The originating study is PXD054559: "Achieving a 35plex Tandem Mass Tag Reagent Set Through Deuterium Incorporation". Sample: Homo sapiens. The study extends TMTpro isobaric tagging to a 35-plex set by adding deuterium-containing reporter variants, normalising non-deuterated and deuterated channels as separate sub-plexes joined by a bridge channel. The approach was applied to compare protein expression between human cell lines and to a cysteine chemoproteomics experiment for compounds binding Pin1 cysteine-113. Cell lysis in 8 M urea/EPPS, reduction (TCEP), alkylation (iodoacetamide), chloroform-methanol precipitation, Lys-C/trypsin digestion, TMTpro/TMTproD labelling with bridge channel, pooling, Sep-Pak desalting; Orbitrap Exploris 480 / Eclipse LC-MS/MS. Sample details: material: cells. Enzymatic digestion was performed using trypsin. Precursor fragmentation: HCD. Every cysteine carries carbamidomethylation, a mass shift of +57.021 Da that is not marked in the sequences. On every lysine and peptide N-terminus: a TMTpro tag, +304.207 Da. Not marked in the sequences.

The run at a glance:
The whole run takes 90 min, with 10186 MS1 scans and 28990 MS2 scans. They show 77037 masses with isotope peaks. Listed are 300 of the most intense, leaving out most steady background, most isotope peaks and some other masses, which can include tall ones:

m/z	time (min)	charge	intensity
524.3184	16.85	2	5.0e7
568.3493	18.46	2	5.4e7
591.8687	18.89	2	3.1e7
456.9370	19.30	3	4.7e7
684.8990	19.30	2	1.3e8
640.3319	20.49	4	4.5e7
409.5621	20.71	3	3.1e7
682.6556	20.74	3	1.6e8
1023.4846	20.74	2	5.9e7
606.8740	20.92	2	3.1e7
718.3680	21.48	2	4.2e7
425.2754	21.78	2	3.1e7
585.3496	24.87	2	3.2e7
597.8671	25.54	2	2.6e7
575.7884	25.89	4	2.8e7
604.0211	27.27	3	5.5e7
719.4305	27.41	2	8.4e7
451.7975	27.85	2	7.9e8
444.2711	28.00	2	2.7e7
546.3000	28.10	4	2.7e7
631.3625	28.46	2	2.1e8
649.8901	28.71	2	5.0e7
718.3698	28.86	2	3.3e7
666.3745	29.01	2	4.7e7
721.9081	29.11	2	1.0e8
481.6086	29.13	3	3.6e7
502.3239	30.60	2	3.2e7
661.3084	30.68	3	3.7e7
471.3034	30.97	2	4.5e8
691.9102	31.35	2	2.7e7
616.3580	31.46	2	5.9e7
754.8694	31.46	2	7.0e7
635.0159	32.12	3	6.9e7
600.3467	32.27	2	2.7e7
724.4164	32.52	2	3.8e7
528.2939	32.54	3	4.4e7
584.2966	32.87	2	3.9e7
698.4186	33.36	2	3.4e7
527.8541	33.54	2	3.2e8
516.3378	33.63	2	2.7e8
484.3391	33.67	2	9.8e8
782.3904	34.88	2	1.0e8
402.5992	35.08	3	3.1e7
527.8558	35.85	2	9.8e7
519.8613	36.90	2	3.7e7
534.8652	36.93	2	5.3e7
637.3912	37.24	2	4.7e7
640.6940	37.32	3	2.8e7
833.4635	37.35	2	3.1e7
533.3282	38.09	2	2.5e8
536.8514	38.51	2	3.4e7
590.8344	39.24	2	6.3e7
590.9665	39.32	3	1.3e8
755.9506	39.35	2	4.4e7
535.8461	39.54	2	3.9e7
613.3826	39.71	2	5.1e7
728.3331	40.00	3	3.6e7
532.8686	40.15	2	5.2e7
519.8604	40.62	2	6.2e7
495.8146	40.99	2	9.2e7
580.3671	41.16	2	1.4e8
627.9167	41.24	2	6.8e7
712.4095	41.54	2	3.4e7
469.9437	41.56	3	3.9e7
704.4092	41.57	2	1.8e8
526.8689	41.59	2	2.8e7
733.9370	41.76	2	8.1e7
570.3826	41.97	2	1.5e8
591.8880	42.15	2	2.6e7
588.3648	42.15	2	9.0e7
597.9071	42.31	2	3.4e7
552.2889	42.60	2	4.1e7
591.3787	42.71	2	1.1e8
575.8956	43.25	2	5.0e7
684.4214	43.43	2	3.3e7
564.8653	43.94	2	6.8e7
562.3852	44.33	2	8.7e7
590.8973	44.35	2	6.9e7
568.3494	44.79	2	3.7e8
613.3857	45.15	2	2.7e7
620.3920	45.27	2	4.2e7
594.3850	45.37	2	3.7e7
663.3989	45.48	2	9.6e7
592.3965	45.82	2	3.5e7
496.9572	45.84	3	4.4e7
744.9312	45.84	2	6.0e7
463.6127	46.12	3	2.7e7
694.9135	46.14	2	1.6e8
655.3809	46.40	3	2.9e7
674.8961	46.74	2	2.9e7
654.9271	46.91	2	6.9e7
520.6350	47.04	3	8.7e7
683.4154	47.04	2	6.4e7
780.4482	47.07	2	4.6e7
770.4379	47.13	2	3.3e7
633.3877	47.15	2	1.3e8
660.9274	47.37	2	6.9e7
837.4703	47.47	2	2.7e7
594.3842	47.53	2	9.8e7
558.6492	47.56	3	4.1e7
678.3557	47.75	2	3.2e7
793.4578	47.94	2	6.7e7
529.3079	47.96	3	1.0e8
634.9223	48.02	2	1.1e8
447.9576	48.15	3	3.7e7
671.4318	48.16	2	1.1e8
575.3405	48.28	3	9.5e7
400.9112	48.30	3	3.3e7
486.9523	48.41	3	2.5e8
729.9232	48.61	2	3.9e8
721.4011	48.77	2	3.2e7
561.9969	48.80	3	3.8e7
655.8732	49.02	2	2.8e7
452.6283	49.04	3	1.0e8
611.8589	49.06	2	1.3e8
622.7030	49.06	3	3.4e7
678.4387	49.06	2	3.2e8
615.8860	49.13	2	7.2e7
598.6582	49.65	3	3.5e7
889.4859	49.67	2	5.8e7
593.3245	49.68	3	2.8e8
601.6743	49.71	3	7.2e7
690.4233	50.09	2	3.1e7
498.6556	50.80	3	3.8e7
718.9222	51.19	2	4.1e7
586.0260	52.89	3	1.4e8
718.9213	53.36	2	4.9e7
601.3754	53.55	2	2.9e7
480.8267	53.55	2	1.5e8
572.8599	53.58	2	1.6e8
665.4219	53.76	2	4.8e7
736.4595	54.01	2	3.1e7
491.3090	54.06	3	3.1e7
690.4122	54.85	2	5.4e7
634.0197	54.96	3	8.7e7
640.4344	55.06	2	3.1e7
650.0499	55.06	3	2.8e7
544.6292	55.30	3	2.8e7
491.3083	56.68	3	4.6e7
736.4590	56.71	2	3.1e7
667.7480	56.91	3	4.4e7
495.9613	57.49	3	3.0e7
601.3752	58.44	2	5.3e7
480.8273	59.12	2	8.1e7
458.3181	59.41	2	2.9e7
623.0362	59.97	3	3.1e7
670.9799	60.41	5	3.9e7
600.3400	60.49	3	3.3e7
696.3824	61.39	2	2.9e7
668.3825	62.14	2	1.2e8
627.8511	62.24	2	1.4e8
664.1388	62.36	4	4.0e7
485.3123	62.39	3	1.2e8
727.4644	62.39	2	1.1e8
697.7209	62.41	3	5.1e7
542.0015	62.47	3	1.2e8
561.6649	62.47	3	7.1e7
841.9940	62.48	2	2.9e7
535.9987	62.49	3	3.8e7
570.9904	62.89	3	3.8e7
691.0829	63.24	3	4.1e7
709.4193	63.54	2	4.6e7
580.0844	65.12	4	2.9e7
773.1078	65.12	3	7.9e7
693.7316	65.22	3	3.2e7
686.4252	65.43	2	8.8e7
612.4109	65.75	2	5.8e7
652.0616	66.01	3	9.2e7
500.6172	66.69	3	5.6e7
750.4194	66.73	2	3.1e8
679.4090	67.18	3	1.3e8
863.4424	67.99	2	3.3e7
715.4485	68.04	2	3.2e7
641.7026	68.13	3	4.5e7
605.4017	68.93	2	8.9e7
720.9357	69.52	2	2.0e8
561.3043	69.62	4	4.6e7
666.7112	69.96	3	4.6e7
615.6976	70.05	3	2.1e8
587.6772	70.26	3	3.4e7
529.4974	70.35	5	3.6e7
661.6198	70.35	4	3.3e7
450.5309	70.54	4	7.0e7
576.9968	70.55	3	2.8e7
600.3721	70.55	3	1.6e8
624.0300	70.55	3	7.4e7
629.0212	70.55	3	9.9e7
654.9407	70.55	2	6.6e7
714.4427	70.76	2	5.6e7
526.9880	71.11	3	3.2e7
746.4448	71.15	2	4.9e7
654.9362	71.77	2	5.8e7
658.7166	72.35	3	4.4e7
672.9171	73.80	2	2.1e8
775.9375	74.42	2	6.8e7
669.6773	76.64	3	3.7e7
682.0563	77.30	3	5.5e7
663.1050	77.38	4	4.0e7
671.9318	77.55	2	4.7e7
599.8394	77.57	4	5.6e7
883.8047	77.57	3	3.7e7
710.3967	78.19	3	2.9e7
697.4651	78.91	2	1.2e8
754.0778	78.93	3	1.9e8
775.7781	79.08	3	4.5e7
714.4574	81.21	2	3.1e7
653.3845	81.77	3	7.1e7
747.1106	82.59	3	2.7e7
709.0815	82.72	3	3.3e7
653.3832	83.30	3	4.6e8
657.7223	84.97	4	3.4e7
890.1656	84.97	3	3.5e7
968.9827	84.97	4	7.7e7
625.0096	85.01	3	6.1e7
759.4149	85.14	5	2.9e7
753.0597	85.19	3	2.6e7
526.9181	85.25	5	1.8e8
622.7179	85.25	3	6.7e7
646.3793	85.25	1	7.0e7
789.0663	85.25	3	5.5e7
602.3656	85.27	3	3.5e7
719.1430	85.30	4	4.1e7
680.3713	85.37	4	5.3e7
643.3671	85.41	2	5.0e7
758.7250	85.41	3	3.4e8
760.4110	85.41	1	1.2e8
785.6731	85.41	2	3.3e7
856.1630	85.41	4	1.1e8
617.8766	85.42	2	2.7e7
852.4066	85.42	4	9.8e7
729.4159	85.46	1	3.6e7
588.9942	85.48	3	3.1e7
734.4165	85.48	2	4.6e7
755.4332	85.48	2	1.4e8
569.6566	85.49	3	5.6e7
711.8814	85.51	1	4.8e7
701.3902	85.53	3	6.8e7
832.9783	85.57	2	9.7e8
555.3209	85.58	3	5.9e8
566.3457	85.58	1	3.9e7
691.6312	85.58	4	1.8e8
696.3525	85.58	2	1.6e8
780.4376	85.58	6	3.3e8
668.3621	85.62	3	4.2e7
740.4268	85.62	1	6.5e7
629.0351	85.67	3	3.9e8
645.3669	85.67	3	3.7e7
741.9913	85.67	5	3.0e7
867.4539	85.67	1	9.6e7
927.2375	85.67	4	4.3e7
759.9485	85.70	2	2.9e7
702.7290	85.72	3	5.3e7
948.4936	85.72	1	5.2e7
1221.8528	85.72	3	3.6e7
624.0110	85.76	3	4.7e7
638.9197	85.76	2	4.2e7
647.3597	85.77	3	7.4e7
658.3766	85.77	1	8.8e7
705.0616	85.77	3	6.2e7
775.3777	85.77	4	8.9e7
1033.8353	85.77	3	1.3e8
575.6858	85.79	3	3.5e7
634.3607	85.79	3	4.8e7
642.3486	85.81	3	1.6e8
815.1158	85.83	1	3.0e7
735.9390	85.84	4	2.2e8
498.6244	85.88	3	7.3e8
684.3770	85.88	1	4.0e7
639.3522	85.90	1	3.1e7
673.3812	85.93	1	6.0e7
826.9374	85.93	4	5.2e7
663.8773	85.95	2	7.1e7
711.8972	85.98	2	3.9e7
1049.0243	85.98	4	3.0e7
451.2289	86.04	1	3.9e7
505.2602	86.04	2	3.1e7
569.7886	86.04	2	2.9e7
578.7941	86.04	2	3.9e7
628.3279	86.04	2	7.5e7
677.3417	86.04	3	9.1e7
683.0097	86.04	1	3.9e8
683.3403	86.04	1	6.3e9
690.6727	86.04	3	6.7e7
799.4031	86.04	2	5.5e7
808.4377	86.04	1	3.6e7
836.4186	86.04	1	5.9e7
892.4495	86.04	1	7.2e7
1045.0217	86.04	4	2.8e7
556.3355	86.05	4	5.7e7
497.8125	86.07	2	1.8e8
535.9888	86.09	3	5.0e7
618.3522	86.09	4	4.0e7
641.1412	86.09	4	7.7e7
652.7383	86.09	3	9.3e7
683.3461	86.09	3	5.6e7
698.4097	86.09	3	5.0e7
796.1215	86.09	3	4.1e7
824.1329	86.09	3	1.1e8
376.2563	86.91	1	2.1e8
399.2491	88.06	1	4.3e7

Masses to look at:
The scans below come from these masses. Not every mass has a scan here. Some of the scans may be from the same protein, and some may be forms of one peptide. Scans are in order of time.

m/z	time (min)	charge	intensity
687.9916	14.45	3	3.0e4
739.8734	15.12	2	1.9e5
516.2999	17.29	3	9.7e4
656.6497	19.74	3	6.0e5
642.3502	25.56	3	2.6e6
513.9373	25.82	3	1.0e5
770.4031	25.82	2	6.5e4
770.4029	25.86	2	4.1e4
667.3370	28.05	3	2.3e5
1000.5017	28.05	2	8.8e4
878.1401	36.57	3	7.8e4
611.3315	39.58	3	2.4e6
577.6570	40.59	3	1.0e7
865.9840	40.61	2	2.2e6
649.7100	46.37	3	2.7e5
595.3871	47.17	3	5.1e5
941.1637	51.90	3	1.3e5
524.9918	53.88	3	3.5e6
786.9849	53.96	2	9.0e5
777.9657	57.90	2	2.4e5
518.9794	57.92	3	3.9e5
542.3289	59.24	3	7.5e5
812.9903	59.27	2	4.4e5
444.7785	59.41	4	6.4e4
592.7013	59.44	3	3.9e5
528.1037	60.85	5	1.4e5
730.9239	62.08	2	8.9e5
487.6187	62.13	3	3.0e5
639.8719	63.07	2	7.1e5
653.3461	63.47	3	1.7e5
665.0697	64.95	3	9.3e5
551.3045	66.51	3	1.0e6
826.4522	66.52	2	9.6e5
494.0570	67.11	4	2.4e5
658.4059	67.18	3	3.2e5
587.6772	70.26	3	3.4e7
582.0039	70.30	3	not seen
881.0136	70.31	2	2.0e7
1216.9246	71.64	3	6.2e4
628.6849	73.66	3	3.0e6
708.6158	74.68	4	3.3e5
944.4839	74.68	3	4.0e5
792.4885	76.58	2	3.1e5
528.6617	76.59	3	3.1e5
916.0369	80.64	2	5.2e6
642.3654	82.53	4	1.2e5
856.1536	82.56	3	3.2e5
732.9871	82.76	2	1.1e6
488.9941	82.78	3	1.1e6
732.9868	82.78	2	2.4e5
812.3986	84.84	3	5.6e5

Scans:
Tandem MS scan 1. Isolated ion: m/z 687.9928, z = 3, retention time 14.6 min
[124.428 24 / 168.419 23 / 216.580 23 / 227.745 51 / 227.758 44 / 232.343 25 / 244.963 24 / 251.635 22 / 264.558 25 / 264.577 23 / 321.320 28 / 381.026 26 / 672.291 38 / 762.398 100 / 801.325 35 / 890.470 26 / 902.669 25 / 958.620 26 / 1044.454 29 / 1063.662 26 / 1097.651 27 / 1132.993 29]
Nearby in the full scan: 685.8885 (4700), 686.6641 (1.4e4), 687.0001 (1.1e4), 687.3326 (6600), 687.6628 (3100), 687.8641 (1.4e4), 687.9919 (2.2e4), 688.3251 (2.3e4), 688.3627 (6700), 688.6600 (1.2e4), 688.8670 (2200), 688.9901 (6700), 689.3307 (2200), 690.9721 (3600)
Best hit: AEAGEAGQATAEAECHR
Probability: 0.90
Alternative assignments: nothing close
Protein: Probable bifunctional dTTP/UTP pyrophosphatase/methyltransferase protein (ASMTL, O95671)
Matched peaks:
mz,ion
672.291,y5
762.398,b5
801.325,y6
890.470,b7
1044.454,y9

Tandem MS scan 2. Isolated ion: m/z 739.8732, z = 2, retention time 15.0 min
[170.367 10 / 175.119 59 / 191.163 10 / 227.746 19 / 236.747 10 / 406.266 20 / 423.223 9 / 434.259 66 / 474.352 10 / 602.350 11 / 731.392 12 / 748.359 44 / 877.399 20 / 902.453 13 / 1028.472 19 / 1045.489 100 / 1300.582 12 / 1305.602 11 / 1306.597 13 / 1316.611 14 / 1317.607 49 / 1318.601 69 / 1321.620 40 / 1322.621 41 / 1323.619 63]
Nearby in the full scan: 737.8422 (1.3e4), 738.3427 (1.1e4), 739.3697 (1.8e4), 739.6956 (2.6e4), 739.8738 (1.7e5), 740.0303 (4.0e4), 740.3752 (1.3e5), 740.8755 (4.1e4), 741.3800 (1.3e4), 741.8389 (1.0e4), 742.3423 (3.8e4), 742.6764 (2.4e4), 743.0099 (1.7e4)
Best hit: EPAEGGGLSSDR
Probability: 0.90
Alternative assignments: nothing close
Protein: Rab11 family-interacting protein 1 (RAB11FIP1, Q6WKZ4)
Matched peaks:
mz,ion
175.119,y1
406.266,a1
434.259,b1
602.350,b3
731.392,b4
748.359,y8
877.399,y9
902.453,b7
1028.472,y11-NH3
1045.489,y11

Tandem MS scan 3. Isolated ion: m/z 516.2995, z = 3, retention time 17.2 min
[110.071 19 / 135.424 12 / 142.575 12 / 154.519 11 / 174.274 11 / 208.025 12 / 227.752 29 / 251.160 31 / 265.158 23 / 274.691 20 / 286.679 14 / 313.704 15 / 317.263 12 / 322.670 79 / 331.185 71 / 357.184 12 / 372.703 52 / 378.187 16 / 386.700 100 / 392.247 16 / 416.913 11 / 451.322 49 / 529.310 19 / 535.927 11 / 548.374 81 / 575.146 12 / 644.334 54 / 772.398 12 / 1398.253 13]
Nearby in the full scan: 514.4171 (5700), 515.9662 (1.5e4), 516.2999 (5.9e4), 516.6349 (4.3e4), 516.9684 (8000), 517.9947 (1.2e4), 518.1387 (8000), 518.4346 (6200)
Best hit: SHDQLNPK
Probability: 0.99
Alternative assignments: nothing close
Protein: ATP-dependent DNA helicase DDX31 (DDX31, Q9H8H2)
Matched peaks:
mz,ion
110.071,imm(H)
265.158,b2²⁺
274.691,y2²⁺
322.670,b3²⁺
378.187,b4-NH3²⁺
386.700,b4²⁺
392.247,b1
451.322,y1
529.310,b2
548.374,y2
644.334,b3
772.398,b4

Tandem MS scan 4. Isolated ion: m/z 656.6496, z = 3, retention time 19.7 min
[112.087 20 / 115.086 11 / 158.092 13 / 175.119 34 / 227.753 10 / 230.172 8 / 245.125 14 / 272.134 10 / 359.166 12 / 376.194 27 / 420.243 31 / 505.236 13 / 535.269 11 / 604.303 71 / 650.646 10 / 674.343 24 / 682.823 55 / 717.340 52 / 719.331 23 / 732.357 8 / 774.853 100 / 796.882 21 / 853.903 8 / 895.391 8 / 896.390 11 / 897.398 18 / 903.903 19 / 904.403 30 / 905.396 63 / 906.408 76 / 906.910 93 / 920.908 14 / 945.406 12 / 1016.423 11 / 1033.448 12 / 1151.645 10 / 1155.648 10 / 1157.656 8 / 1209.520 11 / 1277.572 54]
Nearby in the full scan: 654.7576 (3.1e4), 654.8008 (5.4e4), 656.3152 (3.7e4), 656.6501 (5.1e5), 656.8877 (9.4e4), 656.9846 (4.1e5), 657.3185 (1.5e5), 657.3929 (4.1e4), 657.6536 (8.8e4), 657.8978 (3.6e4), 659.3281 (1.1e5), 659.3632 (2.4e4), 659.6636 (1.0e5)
Best hit: DDRPFQGEDVENSR
Probability: 0.99
Alternative assignments: nothing close
Protein: Afadin (AFDN, P55196)
Matched peaks:
mz,ion
112.087,imm(R-NH3)
158.092,y1-NH3
175.119,y1
245.125,y2-NH3
272.134,int. DR
359.166,y3-NH3
376.194,y3
420.243,b1
505.236,y4
535.269,b2
604.303,y5
650.646,precursor-H2O³⁺
674.343,b3-NH3
682.823,b9²⁺
717.340,y12²⁺
719.331,y6
732.357,b10²⁺
774.853,y13²⁺
796.882,b11²⁺
853.903,b12²⁺
905.396,y8
1016.423,y9-NH3
1033.448,y9
1277.572,y11

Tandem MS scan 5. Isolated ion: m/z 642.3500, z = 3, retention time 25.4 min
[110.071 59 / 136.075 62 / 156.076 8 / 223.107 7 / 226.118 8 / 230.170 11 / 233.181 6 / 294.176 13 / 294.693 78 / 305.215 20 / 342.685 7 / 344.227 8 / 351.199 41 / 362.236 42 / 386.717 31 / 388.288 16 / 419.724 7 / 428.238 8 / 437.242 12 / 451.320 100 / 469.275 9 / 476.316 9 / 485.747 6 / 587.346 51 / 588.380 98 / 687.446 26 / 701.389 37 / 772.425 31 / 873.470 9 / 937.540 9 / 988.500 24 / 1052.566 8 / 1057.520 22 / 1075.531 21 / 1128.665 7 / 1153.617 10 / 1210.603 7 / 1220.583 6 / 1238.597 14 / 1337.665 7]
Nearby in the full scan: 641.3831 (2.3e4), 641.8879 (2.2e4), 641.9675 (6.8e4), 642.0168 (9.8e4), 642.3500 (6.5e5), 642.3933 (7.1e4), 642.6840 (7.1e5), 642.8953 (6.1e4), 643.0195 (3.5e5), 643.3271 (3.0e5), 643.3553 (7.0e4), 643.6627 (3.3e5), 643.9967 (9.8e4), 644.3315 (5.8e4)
Best hit: GPQNATDSYVHK
Probability: 0.99
Alternative assignments: nothing close
Protein: Pleiotropic regulator 1 (PLRG1, O43660)
Matched peaks:
mz,ion
110.071,imm(H)
136.075,imm(Y)
226.118,int. PQ
294.693,y2²⁺
305.215,cleaved tag
344.227,y3²⁺
362.236,b1
451.320,y1
469.275,y5²⁺
587.346,b3
588.380,y2
687.446,y3
701.389,b4
772.425,b5
873.470,b6
937.540,y5
988.500,b7
1052.566,y6
1057.520,b8-H2O
1075.531,b8
1153.617,y7
1210.603,a9
1220.583,b9-H2O
1238.597,b9
1337.665,b10

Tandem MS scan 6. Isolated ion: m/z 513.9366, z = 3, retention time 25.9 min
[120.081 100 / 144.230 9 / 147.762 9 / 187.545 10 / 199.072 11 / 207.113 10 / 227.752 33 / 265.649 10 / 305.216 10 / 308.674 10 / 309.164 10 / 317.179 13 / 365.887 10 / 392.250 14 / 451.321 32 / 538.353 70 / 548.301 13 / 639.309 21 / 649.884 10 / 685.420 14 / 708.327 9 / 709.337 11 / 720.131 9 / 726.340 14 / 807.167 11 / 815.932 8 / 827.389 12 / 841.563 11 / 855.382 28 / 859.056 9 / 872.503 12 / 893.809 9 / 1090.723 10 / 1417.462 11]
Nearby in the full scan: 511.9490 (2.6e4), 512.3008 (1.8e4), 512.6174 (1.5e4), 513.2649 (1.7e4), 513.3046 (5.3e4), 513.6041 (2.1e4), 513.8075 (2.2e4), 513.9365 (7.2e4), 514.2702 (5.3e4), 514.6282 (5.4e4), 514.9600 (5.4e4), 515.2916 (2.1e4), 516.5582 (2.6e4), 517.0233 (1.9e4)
Best hit: SSCSEFSK
Probability: 0.99
Alternative assignments: nothing close
Protein: Dedicator of cytokinesis protein 7 (DOCK7, Q96N67)
Matched peaks:
mz,ion
120.081,imm(F)
305.216,cleaved tag
392.250,b1
451.321,y1
538.353,y2
639.309,b3
685.420,y3
708.327,b4-H2O
726.340,b4
827.389,a5
855.382,b5

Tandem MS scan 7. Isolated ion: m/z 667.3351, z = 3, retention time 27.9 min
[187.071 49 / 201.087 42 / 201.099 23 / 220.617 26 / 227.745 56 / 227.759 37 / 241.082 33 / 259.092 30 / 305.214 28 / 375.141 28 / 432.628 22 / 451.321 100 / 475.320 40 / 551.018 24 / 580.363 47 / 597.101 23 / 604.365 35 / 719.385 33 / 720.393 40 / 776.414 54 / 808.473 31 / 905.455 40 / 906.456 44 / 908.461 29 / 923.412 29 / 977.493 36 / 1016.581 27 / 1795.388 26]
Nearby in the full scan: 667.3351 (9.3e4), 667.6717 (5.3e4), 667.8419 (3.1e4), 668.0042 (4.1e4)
Best hit: GLEDGEAGEEEEK
Probability: 0.99
Alternative assignments: nothing close
Protein: Splicing factor ESS-2 homolog (ESS2, Q96DF8)
Matched peaks:
mz,ion
305.214,cleaved tag
451.321,y1
475.320,b2
580.363,y2
604.365,b3
719.385,b4
776.414,b5
905.455,b6
906.456,b6 iso1

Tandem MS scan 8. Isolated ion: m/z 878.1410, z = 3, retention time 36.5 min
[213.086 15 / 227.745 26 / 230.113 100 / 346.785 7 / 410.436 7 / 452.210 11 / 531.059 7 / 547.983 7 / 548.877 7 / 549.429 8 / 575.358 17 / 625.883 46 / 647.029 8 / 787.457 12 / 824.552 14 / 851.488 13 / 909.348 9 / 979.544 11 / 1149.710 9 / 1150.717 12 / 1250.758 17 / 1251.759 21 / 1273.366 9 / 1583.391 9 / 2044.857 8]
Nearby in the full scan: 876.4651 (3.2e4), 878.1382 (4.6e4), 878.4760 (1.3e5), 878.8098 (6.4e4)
Best hit: SKPVETPPEQNGTLTSQPN
Probability: 0.90
Alternative assignments: nothing close
Protein: Synaptosomal-associated protein 29 (SNAP29, O95721)
Matched peaks:
mz,ion
213.086,y2-NH3
230.113,y2
452.210,int. PPEQ
575.358,b5²⁺
625.883,b6²⁺
787.457,b9²⁺
824.552,b2
851.488,b10²⁺
1149.710,b5
1150.717,b5 iso1
1250.758,b6
1251.759,b6 iso1

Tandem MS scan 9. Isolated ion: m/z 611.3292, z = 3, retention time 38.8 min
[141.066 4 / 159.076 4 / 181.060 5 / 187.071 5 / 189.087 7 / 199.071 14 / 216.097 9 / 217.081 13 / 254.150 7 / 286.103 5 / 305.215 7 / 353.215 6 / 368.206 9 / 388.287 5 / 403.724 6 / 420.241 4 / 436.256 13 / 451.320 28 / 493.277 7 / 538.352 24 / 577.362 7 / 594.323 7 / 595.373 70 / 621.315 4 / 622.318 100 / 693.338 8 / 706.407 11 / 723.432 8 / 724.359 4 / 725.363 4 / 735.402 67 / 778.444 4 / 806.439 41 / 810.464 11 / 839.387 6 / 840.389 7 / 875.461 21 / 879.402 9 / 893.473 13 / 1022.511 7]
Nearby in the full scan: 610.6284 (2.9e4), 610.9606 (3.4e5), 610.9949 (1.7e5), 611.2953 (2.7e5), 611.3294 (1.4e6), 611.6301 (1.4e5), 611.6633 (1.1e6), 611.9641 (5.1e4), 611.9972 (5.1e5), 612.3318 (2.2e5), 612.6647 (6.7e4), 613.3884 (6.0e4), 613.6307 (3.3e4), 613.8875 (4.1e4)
Best hit: MGELASESQGSK
Probability: 0.99
Alternative assignments: nothing close
Protein: BAR/IMD domain-containing adapter protein 2 (BAIAP2, Q9UQB8)
Matched peaks:
mz,ion
141.066,int. AS-H2O
159.076,int. AS
187.071,int. GE
189.087,int. SE-CO
199.071,int. SE-H2O
216.097,int. SQ
217.081,int. SE
305.215,cleaved tag
353.215,y4-H2O²⁺
436.256,b1
451.320,y1
493.277,b2
538.352,y2
577.362,y3-H2O
594.323,a3
595.373,y3
622.318,b3
706.407,y4-NH3
723.432,y4
735.402,b4
778.444,a5
806.439,b5
810.464,y5
875.461,b6-H2O
893.473,b6
1022.511,b7

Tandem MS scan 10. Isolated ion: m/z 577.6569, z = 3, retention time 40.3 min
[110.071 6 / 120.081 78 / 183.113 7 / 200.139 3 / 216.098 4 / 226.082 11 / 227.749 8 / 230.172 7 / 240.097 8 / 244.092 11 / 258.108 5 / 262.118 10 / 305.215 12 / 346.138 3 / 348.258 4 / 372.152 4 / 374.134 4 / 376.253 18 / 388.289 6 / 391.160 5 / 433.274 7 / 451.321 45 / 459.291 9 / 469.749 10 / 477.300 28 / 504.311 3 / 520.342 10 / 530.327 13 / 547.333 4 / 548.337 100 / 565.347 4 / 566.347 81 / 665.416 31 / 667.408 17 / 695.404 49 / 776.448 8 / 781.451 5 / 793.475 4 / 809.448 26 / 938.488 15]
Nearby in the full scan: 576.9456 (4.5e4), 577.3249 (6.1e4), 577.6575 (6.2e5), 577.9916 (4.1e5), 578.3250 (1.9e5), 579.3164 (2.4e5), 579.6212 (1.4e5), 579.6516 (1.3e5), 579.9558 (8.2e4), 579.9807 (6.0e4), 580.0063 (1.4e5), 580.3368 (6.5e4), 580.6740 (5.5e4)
Best hit: ATAFNEQVDK
Probability: 0.99
Alternative assignments: nothing close
Protein: Replication protein A 70 kDa DNA-binding subunit (RPA1, P27694)
Matched peaks:
mz,ion
120.081,imm(F)
216.098,int. NE-CO
226.082,int. NE-H2O
240.097,int. EQ-H2O
244.092,int. NE
258.108,int. EQ
262.118,int. FN
305.215,cleaved tag
348.258,a1
372.152,int. NEQ
376.253,b1
391.160,int. FNE
451.321,y1
459.291,b2-H2O
477.300,b2
520.342,a3
530.327,b3-H2O
548.337,b3
566.347,y2
665.416,y3
667.408,a4
695.404,b4
776.448,y4-NH3
781.451,a5
793.475,y4
809.448,b5
938.488,b6

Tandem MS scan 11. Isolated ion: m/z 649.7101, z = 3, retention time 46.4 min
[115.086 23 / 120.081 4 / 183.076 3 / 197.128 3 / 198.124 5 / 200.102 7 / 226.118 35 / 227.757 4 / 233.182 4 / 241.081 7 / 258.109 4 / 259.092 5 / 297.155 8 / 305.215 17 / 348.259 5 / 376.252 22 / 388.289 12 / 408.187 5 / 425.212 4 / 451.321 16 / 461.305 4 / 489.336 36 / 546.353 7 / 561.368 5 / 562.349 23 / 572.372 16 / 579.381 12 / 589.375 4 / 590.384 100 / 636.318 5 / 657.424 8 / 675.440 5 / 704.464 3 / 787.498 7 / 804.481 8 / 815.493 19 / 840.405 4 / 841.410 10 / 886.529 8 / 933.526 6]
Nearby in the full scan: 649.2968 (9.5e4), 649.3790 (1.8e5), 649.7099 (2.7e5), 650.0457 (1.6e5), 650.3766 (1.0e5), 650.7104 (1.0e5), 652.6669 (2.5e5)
Best hit: unknown

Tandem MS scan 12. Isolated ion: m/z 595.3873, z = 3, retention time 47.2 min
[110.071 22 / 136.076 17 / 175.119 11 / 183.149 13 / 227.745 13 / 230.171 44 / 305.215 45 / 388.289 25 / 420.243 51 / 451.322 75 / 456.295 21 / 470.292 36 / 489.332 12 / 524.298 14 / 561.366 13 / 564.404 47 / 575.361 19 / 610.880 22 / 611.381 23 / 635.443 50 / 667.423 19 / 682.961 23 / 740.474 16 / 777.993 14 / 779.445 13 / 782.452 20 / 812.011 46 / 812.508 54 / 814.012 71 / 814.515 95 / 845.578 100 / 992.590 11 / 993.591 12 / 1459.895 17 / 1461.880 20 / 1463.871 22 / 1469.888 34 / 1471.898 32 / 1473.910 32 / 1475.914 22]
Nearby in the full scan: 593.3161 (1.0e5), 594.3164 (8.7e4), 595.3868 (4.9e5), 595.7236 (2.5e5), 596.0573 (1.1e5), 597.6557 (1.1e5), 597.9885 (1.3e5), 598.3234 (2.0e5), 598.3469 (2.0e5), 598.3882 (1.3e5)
Best hit: DSKPIALK
Probability: 0.99
Alternative assignments: nothing close
Protein: Cyclin-dependent kinase 12 (CDK12, Q9NYV4)
Matched peaks:
mz,ion
305.215,cleaved tag
420.243,b1
451.322,y1
470.292,b3²⁺
564.404,y2
575.361,b5²⁺
610.880,b6²⁺
611.381,b6²⁺ iso1
635.443,y3
667.423,b7²⁺
682.961,y7²⁺
845.578,y5

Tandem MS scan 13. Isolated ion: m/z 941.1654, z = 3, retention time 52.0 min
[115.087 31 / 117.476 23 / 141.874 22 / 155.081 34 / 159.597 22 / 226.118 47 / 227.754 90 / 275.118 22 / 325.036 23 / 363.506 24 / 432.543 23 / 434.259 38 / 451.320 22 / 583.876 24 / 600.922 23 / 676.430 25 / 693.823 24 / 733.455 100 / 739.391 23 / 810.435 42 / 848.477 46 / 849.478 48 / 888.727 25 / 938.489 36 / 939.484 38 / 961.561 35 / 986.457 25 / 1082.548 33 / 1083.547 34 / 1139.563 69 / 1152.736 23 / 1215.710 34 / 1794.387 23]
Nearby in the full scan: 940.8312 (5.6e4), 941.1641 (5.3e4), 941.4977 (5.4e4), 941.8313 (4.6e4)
Best hit: EFTGAQSGGPQQNPGVLDGPQK at M+1
Probability: 0.98
Alternative assignments: nothing close
Protein: B-cell CLL/lymphoma 9 protein (BCL9, O00512)
Matched peaks:
mz,ion
155.081,int. GP
226.118,int. PQ
434.259,b1
451.320,y1
676.430,y3
733.455,y4
739.391,b4
810.435,b5
848.477,y5
849.478,y5 iso1
938.489,b6
939.484,b6 iso1
961.561,y6
1082.548,b8
1083.547,b8 iso1
1139.563,b9

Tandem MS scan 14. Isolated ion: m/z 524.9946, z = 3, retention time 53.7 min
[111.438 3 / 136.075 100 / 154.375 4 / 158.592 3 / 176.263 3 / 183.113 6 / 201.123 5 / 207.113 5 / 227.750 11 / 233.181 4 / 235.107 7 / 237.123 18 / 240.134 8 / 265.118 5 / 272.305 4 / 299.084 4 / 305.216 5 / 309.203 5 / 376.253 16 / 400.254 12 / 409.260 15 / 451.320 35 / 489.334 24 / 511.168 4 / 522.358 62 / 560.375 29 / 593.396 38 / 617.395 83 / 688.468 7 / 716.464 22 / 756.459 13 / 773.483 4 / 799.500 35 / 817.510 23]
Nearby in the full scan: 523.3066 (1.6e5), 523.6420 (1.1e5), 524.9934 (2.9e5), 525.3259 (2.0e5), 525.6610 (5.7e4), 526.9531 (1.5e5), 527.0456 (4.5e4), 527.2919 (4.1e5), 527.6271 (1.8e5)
Best hit: ALAGVTYAAK
Probability: 0.99
Alternative assignments: nothing close
Protein: BAR/IMD domain-containing adapter protein 2 (BAIAP2, Q9UQB8)
Matched peaks:
mz,ion
136.075,imm(Y)
183.113,int. VT-H2O
201.123,int. VT
207.113,int. YA-CO
235.107,int. YA
237.123,int. TY-CO
265.118,int. TY
305.216,cleaved tag
376.253,b1
451.320,y1
489.334,b2
522.358,y2
560.375,b3
593.396,y3
617.395,b4
688.468,a5
716.464,b5
756.459,y4
799.500,b6-H2O
817.510,b6

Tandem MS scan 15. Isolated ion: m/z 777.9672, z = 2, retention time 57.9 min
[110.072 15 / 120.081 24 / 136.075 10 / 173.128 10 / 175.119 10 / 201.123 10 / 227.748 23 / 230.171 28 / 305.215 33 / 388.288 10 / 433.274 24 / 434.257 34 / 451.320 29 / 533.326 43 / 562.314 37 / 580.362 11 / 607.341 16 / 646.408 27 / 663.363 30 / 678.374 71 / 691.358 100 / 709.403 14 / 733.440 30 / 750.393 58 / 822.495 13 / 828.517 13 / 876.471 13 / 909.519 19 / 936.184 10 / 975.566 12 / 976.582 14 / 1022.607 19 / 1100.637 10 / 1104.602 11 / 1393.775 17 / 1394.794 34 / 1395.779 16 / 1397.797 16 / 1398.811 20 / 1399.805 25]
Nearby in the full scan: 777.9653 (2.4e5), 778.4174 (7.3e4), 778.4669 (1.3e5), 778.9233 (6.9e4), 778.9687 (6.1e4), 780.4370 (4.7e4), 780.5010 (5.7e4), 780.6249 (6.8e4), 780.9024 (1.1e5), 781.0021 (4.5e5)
Best hit: EVLSLEEK
Probability: 0.99
Alternative assignments: nothing close
Protein: Glutamine--fructose-6-phosphate aminotransferase [isomerizing] 2 (GFPT2, O94808) (or a close relative)
Matched peaks:
mz,ion
305.215,cleaved tag
434.257,b1
451.320,y1
533.326,b2
580.362,y2
646.408,b3
709.403,y3
733.440,b4
822.495,y4
828.517,b5-H2O
909.519,y5
975.566,b6
1022.607,y6
1104.602,b7

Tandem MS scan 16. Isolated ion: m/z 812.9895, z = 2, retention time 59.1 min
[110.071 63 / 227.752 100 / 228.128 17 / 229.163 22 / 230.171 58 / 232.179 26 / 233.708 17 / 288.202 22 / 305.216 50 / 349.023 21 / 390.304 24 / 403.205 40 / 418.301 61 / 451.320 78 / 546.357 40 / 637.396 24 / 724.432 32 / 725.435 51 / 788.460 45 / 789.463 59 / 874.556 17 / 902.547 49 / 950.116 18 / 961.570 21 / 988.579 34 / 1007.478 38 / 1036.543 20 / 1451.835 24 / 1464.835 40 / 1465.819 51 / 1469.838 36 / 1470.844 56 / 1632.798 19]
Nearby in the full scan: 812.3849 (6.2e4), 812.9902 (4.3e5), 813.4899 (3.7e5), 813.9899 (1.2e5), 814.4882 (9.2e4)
Best hit: LQQNISWK
Probability: 0.99
Alternative assignments: nothing close
Protein: HEAT repeat-containing protein 1 (HEATR1, Q9H583)
Matched peaks:
mz,ion
305.216,cleaved tag
390.304,a1
418.301,b1
451.320,y1
546.357,b2
637.396,y2
724.432,y3
788.460,b4
988.579,b6

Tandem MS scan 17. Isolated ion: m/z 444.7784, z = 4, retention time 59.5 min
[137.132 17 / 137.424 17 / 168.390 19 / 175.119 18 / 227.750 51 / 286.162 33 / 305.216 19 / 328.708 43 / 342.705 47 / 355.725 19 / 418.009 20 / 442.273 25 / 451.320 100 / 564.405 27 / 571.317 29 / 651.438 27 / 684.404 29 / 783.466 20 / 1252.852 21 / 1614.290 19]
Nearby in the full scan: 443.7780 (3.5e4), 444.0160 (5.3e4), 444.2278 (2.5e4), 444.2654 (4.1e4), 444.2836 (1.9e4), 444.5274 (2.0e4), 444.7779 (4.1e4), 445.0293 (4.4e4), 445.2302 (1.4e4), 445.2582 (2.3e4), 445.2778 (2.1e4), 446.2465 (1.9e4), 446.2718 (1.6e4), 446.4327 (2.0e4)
Best hit: HEIVQTLSLK
Probability: 0.99
Alternative assignments: nothing close
Protein: Methanethiol oxidase (SELENBP1, Q13228)
Matched peaks:
mz,ion
286.162,b2²⁺
305.216,cleaved tag
342.705,b3²⁺
442.273,b1
451.320,y1
564.405,y2
571.317,b2
651.438,y3
684.404,b3
783.466,b4

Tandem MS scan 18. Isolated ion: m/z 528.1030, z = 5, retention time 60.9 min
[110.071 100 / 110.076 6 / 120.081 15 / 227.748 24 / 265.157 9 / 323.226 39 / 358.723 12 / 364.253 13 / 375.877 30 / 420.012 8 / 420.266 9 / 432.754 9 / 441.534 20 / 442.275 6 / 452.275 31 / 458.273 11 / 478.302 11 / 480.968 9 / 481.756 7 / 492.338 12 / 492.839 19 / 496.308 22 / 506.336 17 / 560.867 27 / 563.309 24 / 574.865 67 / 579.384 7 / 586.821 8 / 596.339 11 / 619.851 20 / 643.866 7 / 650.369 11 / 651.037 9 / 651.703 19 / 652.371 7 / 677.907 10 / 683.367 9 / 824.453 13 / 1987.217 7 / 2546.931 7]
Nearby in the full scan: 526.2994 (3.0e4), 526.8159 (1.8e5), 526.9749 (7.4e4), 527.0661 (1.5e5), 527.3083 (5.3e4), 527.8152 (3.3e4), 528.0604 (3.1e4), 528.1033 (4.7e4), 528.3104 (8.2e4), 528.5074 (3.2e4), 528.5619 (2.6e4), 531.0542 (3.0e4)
Best hit: HLATHFNLLIGAEAQHQK
Probability: 0.90
Alternative assignments: nothing close
Protein: Liprin-beta-1 (PPFIBP1, Q86W92)
Matched peaks:
mz,ion
110.071,imm(H)
120.081,imm(F)
358.723,y3²⁺
375.877,b7³⁺
432.754,b5²⁺
442.275,b1
458.273,y5²⁺
563.309,b7²⁺
579.384,y2
586.821,y8²⁺
619.851,b8²⁺

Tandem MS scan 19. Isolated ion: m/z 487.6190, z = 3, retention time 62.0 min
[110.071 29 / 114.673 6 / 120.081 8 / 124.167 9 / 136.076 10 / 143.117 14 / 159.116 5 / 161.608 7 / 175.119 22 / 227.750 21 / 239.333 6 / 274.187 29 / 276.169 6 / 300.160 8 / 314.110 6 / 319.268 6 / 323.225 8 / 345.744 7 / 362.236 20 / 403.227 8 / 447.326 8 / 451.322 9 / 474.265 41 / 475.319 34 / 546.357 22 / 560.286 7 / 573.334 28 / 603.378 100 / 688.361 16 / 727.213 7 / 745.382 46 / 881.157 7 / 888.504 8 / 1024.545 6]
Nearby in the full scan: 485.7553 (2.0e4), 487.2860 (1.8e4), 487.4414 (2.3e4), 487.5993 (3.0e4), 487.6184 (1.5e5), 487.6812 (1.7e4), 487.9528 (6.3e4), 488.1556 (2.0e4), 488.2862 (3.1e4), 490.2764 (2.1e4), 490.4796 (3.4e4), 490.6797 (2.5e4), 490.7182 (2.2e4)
Best hit: GLAGLGDVAEVR
Probability: 0.99
Alternative assignments: nothing close
Protein: Glycogen phosphorylase, brain form (PYGB, P11216)
Matched peaks:
mz,ion
175.119,y1
274.187,y2
362.236,b1
403.227,y3
447.326,a2
474.265,y4
475.319,b2
546.357,b3
573.334,y5
603.378,b4
688.361,y6
745.382,y7
888.504,b7

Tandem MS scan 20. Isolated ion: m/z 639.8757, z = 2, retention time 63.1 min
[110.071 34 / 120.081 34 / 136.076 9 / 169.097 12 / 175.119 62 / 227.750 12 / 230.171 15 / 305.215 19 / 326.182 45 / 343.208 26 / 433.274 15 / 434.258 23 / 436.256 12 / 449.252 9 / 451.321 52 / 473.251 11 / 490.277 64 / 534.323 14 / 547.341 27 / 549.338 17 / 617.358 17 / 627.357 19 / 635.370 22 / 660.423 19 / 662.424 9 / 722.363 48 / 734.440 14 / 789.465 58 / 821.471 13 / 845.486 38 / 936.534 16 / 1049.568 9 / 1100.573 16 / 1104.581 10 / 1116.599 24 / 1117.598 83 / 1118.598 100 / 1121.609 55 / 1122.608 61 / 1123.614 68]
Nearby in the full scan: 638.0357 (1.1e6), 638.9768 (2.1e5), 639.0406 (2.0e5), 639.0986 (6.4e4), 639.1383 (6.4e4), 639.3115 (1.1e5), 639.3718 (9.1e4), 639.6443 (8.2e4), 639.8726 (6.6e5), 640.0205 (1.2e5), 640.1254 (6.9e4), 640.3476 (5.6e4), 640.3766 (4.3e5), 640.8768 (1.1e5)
Best hit: EILEFPAR
Probability: 0.99
Alternative assignments: nothing close
Protein: Dedicator of cytokinesis protein 7 (DOCK7, Q96N67) (or a close relative)
Matched peaks:
mz,ion
120.081,imm(F)
175.119,y1
305.215,cleaved tag
326.182,y3-NH3
343.208,y3
434.258,b1
473.251,y4-NH3
490.277,y4
547.341,b2
660.423,b3
789.465,b4
845.486,y7
936.534,b5

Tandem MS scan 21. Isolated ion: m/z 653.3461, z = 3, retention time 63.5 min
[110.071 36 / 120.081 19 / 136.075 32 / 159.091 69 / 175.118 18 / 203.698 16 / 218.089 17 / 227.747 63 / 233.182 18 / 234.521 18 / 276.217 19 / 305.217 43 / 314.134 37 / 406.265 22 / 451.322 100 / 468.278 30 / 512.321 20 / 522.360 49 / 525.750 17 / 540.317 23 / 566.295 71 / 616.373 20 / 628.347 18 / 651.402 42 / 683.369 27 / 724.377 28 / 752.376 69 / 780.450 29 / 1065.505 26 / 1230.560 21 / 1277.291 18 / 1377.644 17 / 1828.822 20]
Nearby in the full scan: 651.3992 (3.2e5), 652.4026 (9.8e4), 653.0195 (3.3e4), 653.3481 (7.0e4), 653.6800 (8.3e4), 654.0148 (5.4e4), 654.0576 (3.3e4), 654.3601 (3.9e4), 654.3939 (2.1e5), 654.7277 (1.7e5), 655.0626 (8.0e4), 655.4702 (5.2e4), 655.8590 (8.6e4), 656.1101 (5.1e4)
Best hit: TCWPTDLEEAK
Probability: 0.99
Alternative assignments: nothing close
Protein: Exportin-5 (XPO5, Q9HAV4)
Matched peaks:
mz,ion
159.091,imm(W)
305.217,cleaved tag
314.134,int. PTD
406.265,b1
451.322,y1
522.360,y2
566.295,b2
651.402,y3
724.377,a3
752.376,b3
780.450,y4
1065.505,b6

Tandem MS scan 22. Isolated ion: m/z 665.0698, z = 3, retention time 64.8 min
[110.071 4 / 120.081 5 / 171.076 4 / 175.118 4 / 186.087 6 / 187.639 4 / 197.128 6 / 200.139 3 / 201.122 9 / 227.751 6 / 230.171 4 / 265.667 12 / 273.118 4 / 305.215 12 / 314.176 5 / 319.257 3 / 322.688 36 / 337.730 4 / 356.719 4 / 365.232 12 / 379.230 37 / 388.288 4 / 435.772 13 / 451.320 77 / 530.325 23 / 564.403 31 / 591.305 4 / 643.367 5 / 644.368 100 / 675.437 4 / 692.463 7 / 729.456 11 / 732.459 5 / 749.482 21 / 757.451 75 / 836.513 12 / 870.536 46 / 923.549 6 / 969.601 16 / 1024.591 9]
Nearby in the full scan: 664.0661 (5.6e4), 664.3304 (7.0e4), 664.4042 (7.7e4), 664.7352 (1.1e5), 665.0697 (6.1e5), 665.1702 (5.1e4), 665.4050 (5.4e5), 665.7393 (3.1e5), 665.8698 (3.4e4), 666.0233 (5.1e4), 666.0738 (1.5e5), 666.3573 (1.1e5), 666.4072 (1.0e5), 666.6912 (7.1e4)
Best hit: PQNILVTSSGQIK
Probability: 0.99
Alternative assignments: nothing close
Protein: Cyclin-dependent kinase 6 (CDK6, Q00534)
Matched peaks:
mz,ion
186.087,int. GQ
201.122,int. VT
273.118,int. SGQ
305.215,cleaved tag
451.320,y1
530.325,b2
564.403,y2
644.368,b3
675.437,y3-NH3
692.463,y3
729.456,a4
732.459,y4-NH3
749.482,y4
757.451,b4
836.513,y5
870.536,b5
923.549,y6
969.601,b6
1024.591,y7

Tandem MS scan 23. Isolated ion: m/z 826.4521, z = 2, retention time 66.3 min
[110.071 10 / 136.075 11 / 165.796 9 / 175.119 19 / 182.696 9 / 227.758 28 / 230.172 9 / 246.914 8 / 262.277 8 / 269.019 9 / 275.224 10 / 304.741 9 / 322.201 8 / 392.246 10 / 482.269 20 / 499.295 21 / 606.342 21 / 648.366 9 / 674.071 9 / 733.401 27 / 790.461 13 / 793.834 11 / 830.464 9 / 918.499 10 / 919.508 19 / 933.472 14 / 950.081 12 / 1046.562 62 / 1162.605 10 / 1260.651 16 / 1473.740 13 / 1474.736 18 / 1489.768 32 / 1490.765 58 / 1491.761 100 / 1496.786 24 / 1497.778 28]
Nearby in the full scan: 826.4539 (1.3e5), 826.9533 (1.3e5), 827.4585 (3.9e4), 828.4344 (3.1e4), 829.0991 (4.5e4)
Best hit: SVDLAEYAPNLR
Probability: 0.99
Alternative assignments: nothing close
Protein: Liprin-beta-1 (PPFIBP1, Q86W92) (or a close relative)
Matched peaks:
mz,ion
136.075,imm(Y)
175.119,y1
392.246,b1
482.269,y4-NH3
499.295,y4
606.342,b3
733.401,y6
790.461,b5
919.508,b6
933.472,y8
1046.562,y9
1260.651,y11

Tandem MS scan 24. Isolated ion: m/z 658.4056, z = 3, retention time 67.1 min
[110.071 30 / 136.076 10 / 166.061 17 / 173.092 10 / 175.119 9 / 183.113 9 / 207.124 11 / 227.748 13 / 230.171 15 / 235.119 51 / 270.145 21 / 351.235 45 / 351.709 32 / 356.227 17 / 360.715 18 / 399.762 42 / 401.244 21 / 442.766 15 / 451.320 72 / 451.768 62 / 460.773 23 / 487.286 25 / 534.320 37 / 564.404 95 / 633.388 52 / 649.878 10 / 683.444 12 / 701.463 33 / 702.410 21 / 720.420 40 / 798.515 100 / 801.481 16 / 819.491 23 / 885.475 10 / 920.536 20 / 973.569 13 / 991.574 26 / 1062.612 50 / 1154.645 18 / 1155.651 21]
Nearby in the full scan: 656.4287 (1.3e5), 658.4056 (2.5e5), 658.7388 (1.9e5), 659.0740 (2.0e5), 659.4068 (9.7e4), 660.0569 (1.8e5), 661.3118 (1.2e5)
Best hit: TQVSVTAAIPHLK
Probability: 0.99
Alternative assignments: nothing close
Protein: Cyclin-dependent kinase 12 (CDK12, Q9NYV4)
Matched peaks:
mz,ion
110.071,imm(H)
173.092,int. TA
207.124,int. PH-CO
235.119,int. PH
351.235,y3²⁺
399.762,y4²⁺
451.320,y1
534.320,b2
564.404,y2
633.388,b3
701.463,y3
702.410,b4-H2O
720.420,b4
798.515,y4
801.481,b5-H2O
819.491,b5
920.536,b6
973.569,b7-H2O
991.574,b7
1062.612,b8

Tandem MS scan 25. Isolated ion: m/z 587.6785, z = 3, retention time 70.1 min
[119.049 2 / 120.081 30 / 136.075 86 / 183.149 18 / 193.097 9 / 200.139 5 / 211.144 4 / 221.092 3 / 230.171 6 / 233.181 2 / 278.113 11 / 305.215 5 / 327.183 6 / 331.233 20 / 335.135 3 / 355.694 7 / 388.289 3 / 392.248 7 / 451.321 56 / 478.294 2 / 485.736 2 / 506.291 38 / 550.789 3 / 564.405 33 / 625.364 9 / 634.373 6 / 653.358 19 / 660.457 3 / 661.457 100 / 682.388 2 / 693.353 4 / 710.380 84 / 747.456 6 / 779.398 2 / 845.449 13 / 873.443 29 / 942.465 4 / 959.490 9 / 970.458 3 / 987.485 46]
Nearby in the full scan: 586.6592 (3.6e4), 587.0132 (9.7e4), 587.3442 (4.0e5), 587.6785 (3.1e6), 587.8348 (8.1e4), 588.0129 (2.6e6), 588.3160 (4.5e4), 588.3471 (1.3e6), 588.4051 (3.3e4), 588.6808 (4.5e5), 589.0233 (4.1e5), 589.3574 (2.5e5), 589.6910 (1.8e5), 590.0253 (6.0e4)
Best hit: SNFGYNIPLK
Probability: 0.99
Alternative assignments: nothing close
Protein: Proteasome subunit alpha type-3 (PSMA3, P25788)
Matched peaks:
mz,ion
120.081,imm(F)
136.075,imm(Y)
183.149,int. IP-CO
193.097,int. GY-CO
211.144,int. IP
221.092,int. GY
278.113,int. YN
305.215,cleaved tag
331.233,y3²⁺
335.135,int. GYN
392.248,b1
451.321,y1
478.294,a2
506.291,b2
564.405,y2
625.364,a3
653.358,b3
661.457,y3
682.388,a4
693.353,b4-NH3
710.380,b4
845.449,a5
873.443,b5
959.490,a6
970.458,b6-NH3
987.485,b6

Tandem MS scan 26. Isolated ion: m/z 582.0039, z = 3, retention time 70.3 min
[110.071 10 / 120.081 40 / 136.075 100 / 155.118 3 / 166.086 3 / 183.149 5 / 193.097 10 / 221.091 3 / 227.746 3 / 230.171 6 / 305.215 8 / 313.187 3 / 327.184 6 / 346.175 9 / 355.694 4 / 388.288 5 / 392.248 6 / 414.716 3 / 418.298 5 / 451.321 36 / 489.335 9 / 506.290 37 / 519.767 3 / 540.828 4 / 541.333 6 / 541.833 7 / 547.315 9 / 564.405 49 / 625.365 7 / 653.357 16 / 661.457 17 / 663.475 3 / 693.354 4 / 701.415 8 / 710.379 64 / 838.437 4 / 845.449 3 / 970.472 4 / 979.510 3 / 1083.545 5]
Relative to scan 25, this peptide measures about 17.02 Da lighter. The peaks in common include scan 25's b1, b2, b3, b4, y1, y2 and y3.
Best hit: SNFGYN[Ammonia-loss]IPLK
Probability: 0.75
Alternative assignments: nothing close
Protein: Proteasome subunit alpha type-3 (PSMA3, P25788), if the peptide is right
Matched peaks:
mz,ion
120.081,imm(F)
136.075,imm(Y)
193.097,int. GY-CO
221.091,int. GY
305.215,cleaved tag
392.248,b1
451.321,y1
506.290,b2
564.405,y2
625.365,a3
653.357,b3
661.457,y3
693.354,b4-NH3
710.379,b4
1083.545,b7

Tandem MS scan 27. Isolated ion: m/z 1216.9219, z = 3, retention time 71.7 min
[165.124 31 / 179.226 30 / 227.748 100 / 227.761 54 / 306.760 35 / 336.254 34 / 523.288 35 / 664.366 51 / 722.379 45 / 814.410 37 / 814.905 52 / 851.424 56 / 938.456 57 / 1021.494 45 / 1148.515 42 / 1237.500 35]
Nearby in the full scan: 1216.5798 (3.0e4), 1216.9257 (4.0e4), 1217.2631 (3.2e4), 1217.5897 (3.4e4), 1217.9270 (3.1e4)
Best hit: MSAQESTPIMN[Deamidated]GVTGPDGEDYSPWADRK
Probability: 0.55
Alternative assignments: MSAQESTPIMNGVTGPDGEDYSPWADRK at M+1 0.05
The extra dalton could be deamidation or an isotope peak.
Protein: BAR/IMD domain-containing adapter protein 2 (BAIAP2, Q9UQB8), if the peptide is right
Matched peaks (best match):
mz,ion
523.288,b2
722.379,b4
814.410,y11²⁺
814.905,y11²⁺ iso1
851.424,b5
938.456,b6
1021.494,b7-H2O

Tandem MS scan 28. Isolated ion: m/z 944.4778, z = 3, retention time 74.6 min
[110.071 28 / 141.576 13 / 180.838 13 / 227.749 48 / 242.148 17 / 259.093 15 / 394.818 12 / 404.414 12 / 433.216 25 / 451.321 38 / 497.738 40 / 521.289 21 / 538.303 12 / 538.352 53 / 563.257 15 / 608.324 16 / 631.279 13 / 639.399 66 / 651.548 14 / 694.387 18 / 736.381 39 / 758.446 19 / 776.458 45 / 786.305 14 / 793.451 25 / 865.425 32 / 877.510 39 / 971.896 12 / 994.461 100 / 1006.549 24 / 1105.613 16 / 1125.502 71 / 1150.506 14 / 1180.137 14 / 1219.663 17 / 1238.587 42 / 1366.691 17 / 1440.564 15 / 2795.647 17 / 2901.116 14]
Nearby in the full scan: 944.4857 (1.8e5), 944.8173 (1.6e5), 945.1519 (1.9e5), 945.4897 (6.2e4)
Best hit: SESQEEMLQVFNVETHTSK
Probability: 0.90
Alternative assignments: nothing close
Protein: HEAT repeat-containing protein 1 (HEATR1, Q9H583)
Matched peaks:
mz,ion
110.071,imm(H)
242.148,int. LQ
259.093,int. EE
451.321,y1
521.289,b2
538.352,y2
608.324,b3
639.399,y3
736.381,b4
758.446,y4-H2O
776.458,y4
865.425,b5
877.510,y5
994.461,b6
1006.549,y6
1105.613,y7
1125.502,b7
1219.663,y8
1238.587,b8

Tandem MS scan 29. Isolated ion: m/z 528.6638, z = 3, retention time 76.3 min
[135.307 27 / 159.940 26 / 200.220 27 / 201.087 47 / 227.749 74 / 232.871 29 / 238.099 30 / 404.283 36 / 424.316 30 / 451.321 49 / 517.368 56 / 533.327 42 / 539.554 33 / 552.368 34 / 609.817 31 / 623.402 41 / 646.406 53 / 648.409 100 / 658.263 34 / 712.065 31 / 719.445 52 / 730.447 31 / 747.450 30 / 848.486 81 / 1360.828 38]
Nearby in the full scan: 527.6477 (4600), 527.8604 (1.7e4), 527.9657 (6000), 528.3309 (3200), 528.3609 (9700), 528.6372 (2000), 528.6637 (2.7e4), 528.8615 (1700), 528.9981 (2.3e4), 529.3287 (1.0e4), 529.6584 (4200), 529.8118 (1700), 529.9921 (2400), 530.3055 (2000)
Best hit: VIMAELATK
Probability: 0.99
Alternative assignments: nothing close
Protein: Nicotinamide/nicotinic acid mononucleotide adenylyltransferase 1 (NMNAT1, Q9HAN9)
Matched peaks:
mz,ion
201.087,int. AE
404.283,b1
451.321,y1
517.368,b2
552.368,y2
623.402,y3
648.409,b3
719.445,b4
848.486,b5

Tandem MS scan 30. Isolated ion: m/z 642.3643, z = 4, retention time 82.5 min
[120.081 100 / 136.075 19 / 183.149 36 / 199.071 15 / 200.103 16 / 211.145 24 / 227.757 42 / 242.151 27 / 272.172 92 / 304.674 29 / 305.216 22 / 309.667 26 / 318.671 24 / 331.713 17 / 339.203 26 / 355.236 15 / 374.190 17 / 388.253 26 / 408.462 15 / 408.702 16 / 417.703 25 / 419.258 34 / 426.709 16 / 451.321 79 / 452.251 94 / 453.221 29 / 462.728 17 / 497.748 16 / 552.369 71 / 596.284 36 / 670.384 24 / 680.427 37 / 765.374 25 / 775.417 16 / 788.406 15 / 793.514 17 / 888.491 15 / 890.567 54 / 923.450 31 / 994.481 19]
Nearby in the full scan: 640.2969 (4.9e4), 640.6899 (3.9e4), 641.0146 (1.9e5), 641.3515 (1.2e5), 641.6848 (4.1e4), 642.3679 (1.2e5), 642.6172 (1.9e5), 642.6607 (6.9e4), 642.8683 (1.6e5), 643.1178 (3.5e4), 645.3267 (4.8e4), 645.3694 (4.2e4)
Best hit: M[Oxidation]PSESAAQSLAVALPLQTK
Probability: 0.99
Alternative assignments: nothing close
Protein: Pleiotropic regulator 1 (PLRG1, O43660)
Matched peaks:
mz,ion
242.151,int. AVA
305.216,cleaved tag
331.713,y3-H2O²⁺
339.203,int. PLQ
355.236,int. LAVA
388.253,y4-H2O²⁺
451.321,y1
452.251,b1
552.369,y2
680.427,y3
765.374,b4
793.514,y4
890.567,y5
923.450,b6
994.481,b7

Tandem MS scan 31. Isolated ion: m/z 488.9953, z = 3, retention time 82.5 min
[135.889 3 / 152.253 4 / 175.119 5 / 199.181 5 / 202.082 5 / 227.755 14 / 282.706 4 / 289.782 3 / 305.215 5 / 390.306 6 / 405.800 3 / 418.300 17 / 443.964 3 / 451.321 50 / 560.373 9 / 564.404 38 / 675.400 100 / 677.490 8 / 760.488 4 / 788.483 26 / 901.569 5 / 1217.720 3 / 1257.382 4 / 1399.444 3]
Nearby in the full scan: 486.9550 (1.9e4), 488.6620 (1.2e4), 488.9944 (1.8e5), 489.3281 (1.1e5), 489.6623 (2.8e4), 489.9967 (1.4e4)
Best hit: IAADILIK
Probability: 0.98
Alternative assignments: nothing close
Protein: HEAT repeat-containing protein 1 (HEATR1, Q9H583)
Matched peaks:
mz,ion
282.706,y2²⁺
305.215,cleaved tag
390.306,a1
418.300,b1
451.321,y1
560.373,b3
564.404,y2
675.400,b4
677.490,y3
760.488,a5
788.483,b5
901.569,b6

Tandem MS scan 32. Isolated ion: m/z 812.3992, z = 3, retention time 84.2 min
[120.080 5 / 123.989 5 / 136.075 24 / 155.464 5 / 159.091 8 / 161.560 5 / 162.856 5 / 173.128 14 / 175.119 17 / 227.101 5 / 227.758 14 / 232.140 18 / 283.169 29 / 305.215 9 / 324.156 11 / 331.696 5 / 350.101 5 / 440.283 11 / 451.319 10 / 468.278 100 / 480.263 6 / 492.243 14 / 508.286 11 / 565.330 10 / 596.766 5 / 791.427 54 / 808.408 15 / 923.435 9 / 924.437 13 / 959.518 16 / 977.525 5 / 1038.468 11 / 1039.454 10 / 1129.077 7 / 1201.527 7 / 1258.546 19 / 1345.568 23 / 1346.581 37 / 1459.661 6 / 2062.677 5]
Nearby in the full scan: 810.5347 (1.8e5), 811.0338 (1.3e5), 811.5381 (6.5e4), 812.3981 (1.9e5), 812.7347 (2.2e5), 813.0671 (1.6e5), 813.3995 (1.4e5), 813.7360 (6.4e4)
Best hit: YPPEVSISGYDDNWYLGR
Probability: 0.99
Alternative assignments: nothing close
Protein: Nectin-2 (NECTIN2, Q92692)
Matched peaks:
mz,ion
136.075,imm(Y)
159.091,imm(W)
175.119,y1
227.101,int. PE
232.140,y2
305.215,cleaved tag
324.156,int. PPE
440.283,a1
468.278,b1
508.286,y4
565.330,b2
791.427,b4
808.408,y6
923.435,y7
959.518,b6-H2O
977.525,b6
1038.468,y8
1201.527,y9
1258.546,y10
1345.568,y11
1346.581,y11 iso1

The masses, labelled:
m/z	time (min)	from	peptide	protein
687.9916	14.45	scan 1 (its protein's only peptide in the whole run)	AEAGEAGQATAEAECHR	ASMTL (rests on one peptide)
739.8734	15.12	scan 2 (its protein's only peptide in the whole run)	EPAEGGGLSSDR	RAB11FIP1 (rests on one peptide)
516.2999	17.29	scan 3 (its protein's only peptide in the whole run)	SHDQLNPK	DDX31 (rests on one peptide)
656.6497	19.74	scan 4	DDRPFQGEDVENSR	AFDN
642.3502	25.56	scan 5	GPQNATDSYVHK	PLRG1
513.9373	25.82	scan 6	SSCSEFSK	DOCK7
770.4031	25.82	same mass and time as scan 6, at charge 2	SSCSEFSK	DOCK7
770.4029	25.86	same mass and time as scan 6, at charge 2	SSCSEFSK	DOCK7
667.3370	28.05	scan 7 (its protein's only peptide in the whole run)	GLEDGEAGEEEEK	ESS2 (rests on one peptide)
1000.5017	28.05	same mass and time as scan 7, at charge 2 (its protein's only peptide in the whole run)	GLEDGEAGEEEEK	ESS2 (rests on one peptide)
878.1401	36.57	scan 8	SKPVETPPEQNGTLTSQPN	SNAP29
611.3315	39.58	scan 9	MGELASESQGSK	BAIAP2
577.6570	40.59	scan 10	ATAFNEQVDK	RPA1
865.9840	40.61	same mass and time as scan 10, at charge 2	ATAFNEQVDK	RPA1
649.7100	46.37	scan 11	unknown	-
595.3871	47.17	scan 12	DSKPIALK	CDK12
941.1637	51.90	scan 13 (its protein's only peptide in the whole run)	EFTGAQSGGPQQNPGVLDGPQK at M+1	BCL9 (rests on one peptide)
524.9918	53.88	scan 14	ALAGVTYAAK	BAIAP2
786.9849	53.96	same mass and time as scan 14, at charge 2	ALAGVTYAAK	BAIAP2
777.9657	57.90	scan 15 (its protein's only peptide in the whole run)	EVLSLEEK	GFPT2 (or a close relative) (rests on one peptide)
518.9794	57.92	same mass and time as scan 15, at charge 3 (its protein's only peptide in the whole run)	EVLSLEEK	GFPT2 (or a close relative) (rests on one peptide)
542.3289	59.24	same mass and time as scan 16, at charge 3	LQQNISWK	HEATR1
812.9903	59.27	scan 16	LQQNISWK	HEATR1
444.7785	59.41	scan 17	HEIVQTLSLK	SELENBP1
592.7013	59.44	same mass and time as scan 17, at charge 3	HEIVQTLSLK	SELENBP1
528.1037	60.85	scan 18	HLATHFNLLIGAEAQHQK	PPFIBP1
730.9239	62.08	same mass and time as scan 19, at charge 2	GLAGLGDVAEVR	PYGB
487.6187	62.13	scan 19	GLAGLGDVAEVR	PYGB
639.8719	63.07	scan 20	EILEFPAR	DOCK7 (or a close relative)
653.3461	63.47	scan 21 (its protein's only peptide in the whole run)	TCWPTDLEEAK	XPO5 (rests on one peptide)
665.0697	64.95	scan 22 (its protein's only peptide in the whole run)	PQNILVTSSGQIK	CDK6 (rests on one peptide)
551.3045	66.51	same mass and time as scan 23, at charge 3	SVDLAEYAPNLR	PPFIBP1 (or a close relative)
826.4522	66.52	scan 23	SVDLAEYAPNLR	PPFIBP1 (or a close relative)
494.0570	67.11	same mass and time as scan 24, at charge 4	TQVSVTAAIPHLK	CDK12
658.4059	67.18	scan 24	TQVSVTAAIPHLK	CDK12
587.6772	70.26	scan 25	SNFGYNIPLK	PSMA3
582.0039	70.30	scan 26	SNFGYN[Ammonia-loss]IPLK (uncertain)	PSMA3, if the peptide is right
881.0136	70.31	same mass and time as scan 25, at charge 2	SNFGYNIPLK	PSMA3
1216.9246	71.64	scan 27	MSAQESTPIMN[Deamidated]GVTGPDGEDYSPWADRK (uncertain)	BAIAP2, if the peptide is right
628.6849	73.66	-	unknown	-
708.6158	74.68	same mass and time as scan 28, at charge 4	SESQEEMLQVFNVETHTSK	HEATR1
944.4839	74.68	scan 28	SESQEEMLQVFNVETHTSK	HEATR1
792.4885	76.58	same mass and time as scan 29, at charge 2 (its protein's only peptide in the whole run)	VIMAELATK	NMNAT1 (rests on one peptide)
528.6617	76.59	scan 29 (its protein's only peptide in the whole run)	VIMAELATK	NMNAT1 (rests on one peptide)
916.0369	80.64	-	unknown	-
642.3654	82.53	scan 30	M[Oxidation]PSESAAQSLAVALPLQTK	PLRG1
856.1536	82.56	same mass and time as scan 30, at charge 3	M[Oxidation]PSESAAQSLAVALPLQTK	PLRG1
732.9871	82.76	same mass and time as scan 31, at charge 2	IAADILIK	HEATR1
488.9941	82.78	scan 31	IAADILIK	HEATR1
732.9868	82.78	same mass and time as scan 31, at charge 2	IAADILIK	HEATR1
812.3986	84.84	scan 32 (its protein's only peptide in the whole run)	YPPEVSISGYDDNWYLGR	NECTIN2 (rests on one peptide)

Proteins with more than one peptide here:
- Scans 5 and 30: 2 peptides of Pleiotropic regulator 1 (PLRG1, O43660). These scans cover residues 69-80 and 117-135 of its 514 residues.
- Scans 6 and 20: 2 peptides of Dedicator of cytokinesis protein 7 (DOCK7, Q96N67). These scans cover residues 544-551 and 606-613 of its 2140 residues. 1 of the peptides could also come from a close relative.
- Scans 9 and 14: 2 peptides of BAR/IMD domain-containing adapter protein 2 (BAIAP2, Q9UQB8). These scans cover residues 41-50 and 59-70 of its 552 residues. Scan 27 may belong here too.
- Scans 12 and 24: 2 peptides of Cyclin-dependent kinase 12 (CDK12, Q9NYV4). These scans cover residues 502-509 and 611-623 of its 1490 residues.
- Scans 16, 28 and 31: 3 peptides of HEAT repeat-containing protein 1 (HEATR1, Q9H583). These scans cover residues 578-585, 1490-1508 and 1627-1634 of its 2144 residues.
- Scans 18 and 23: 2 peptides of Liprin-beta-1 (PPFIBP1, Q86W92). These scans cover residues 818-829 and 865-882 of its 1011 residues. 1 of the peptides could also come from a close relative.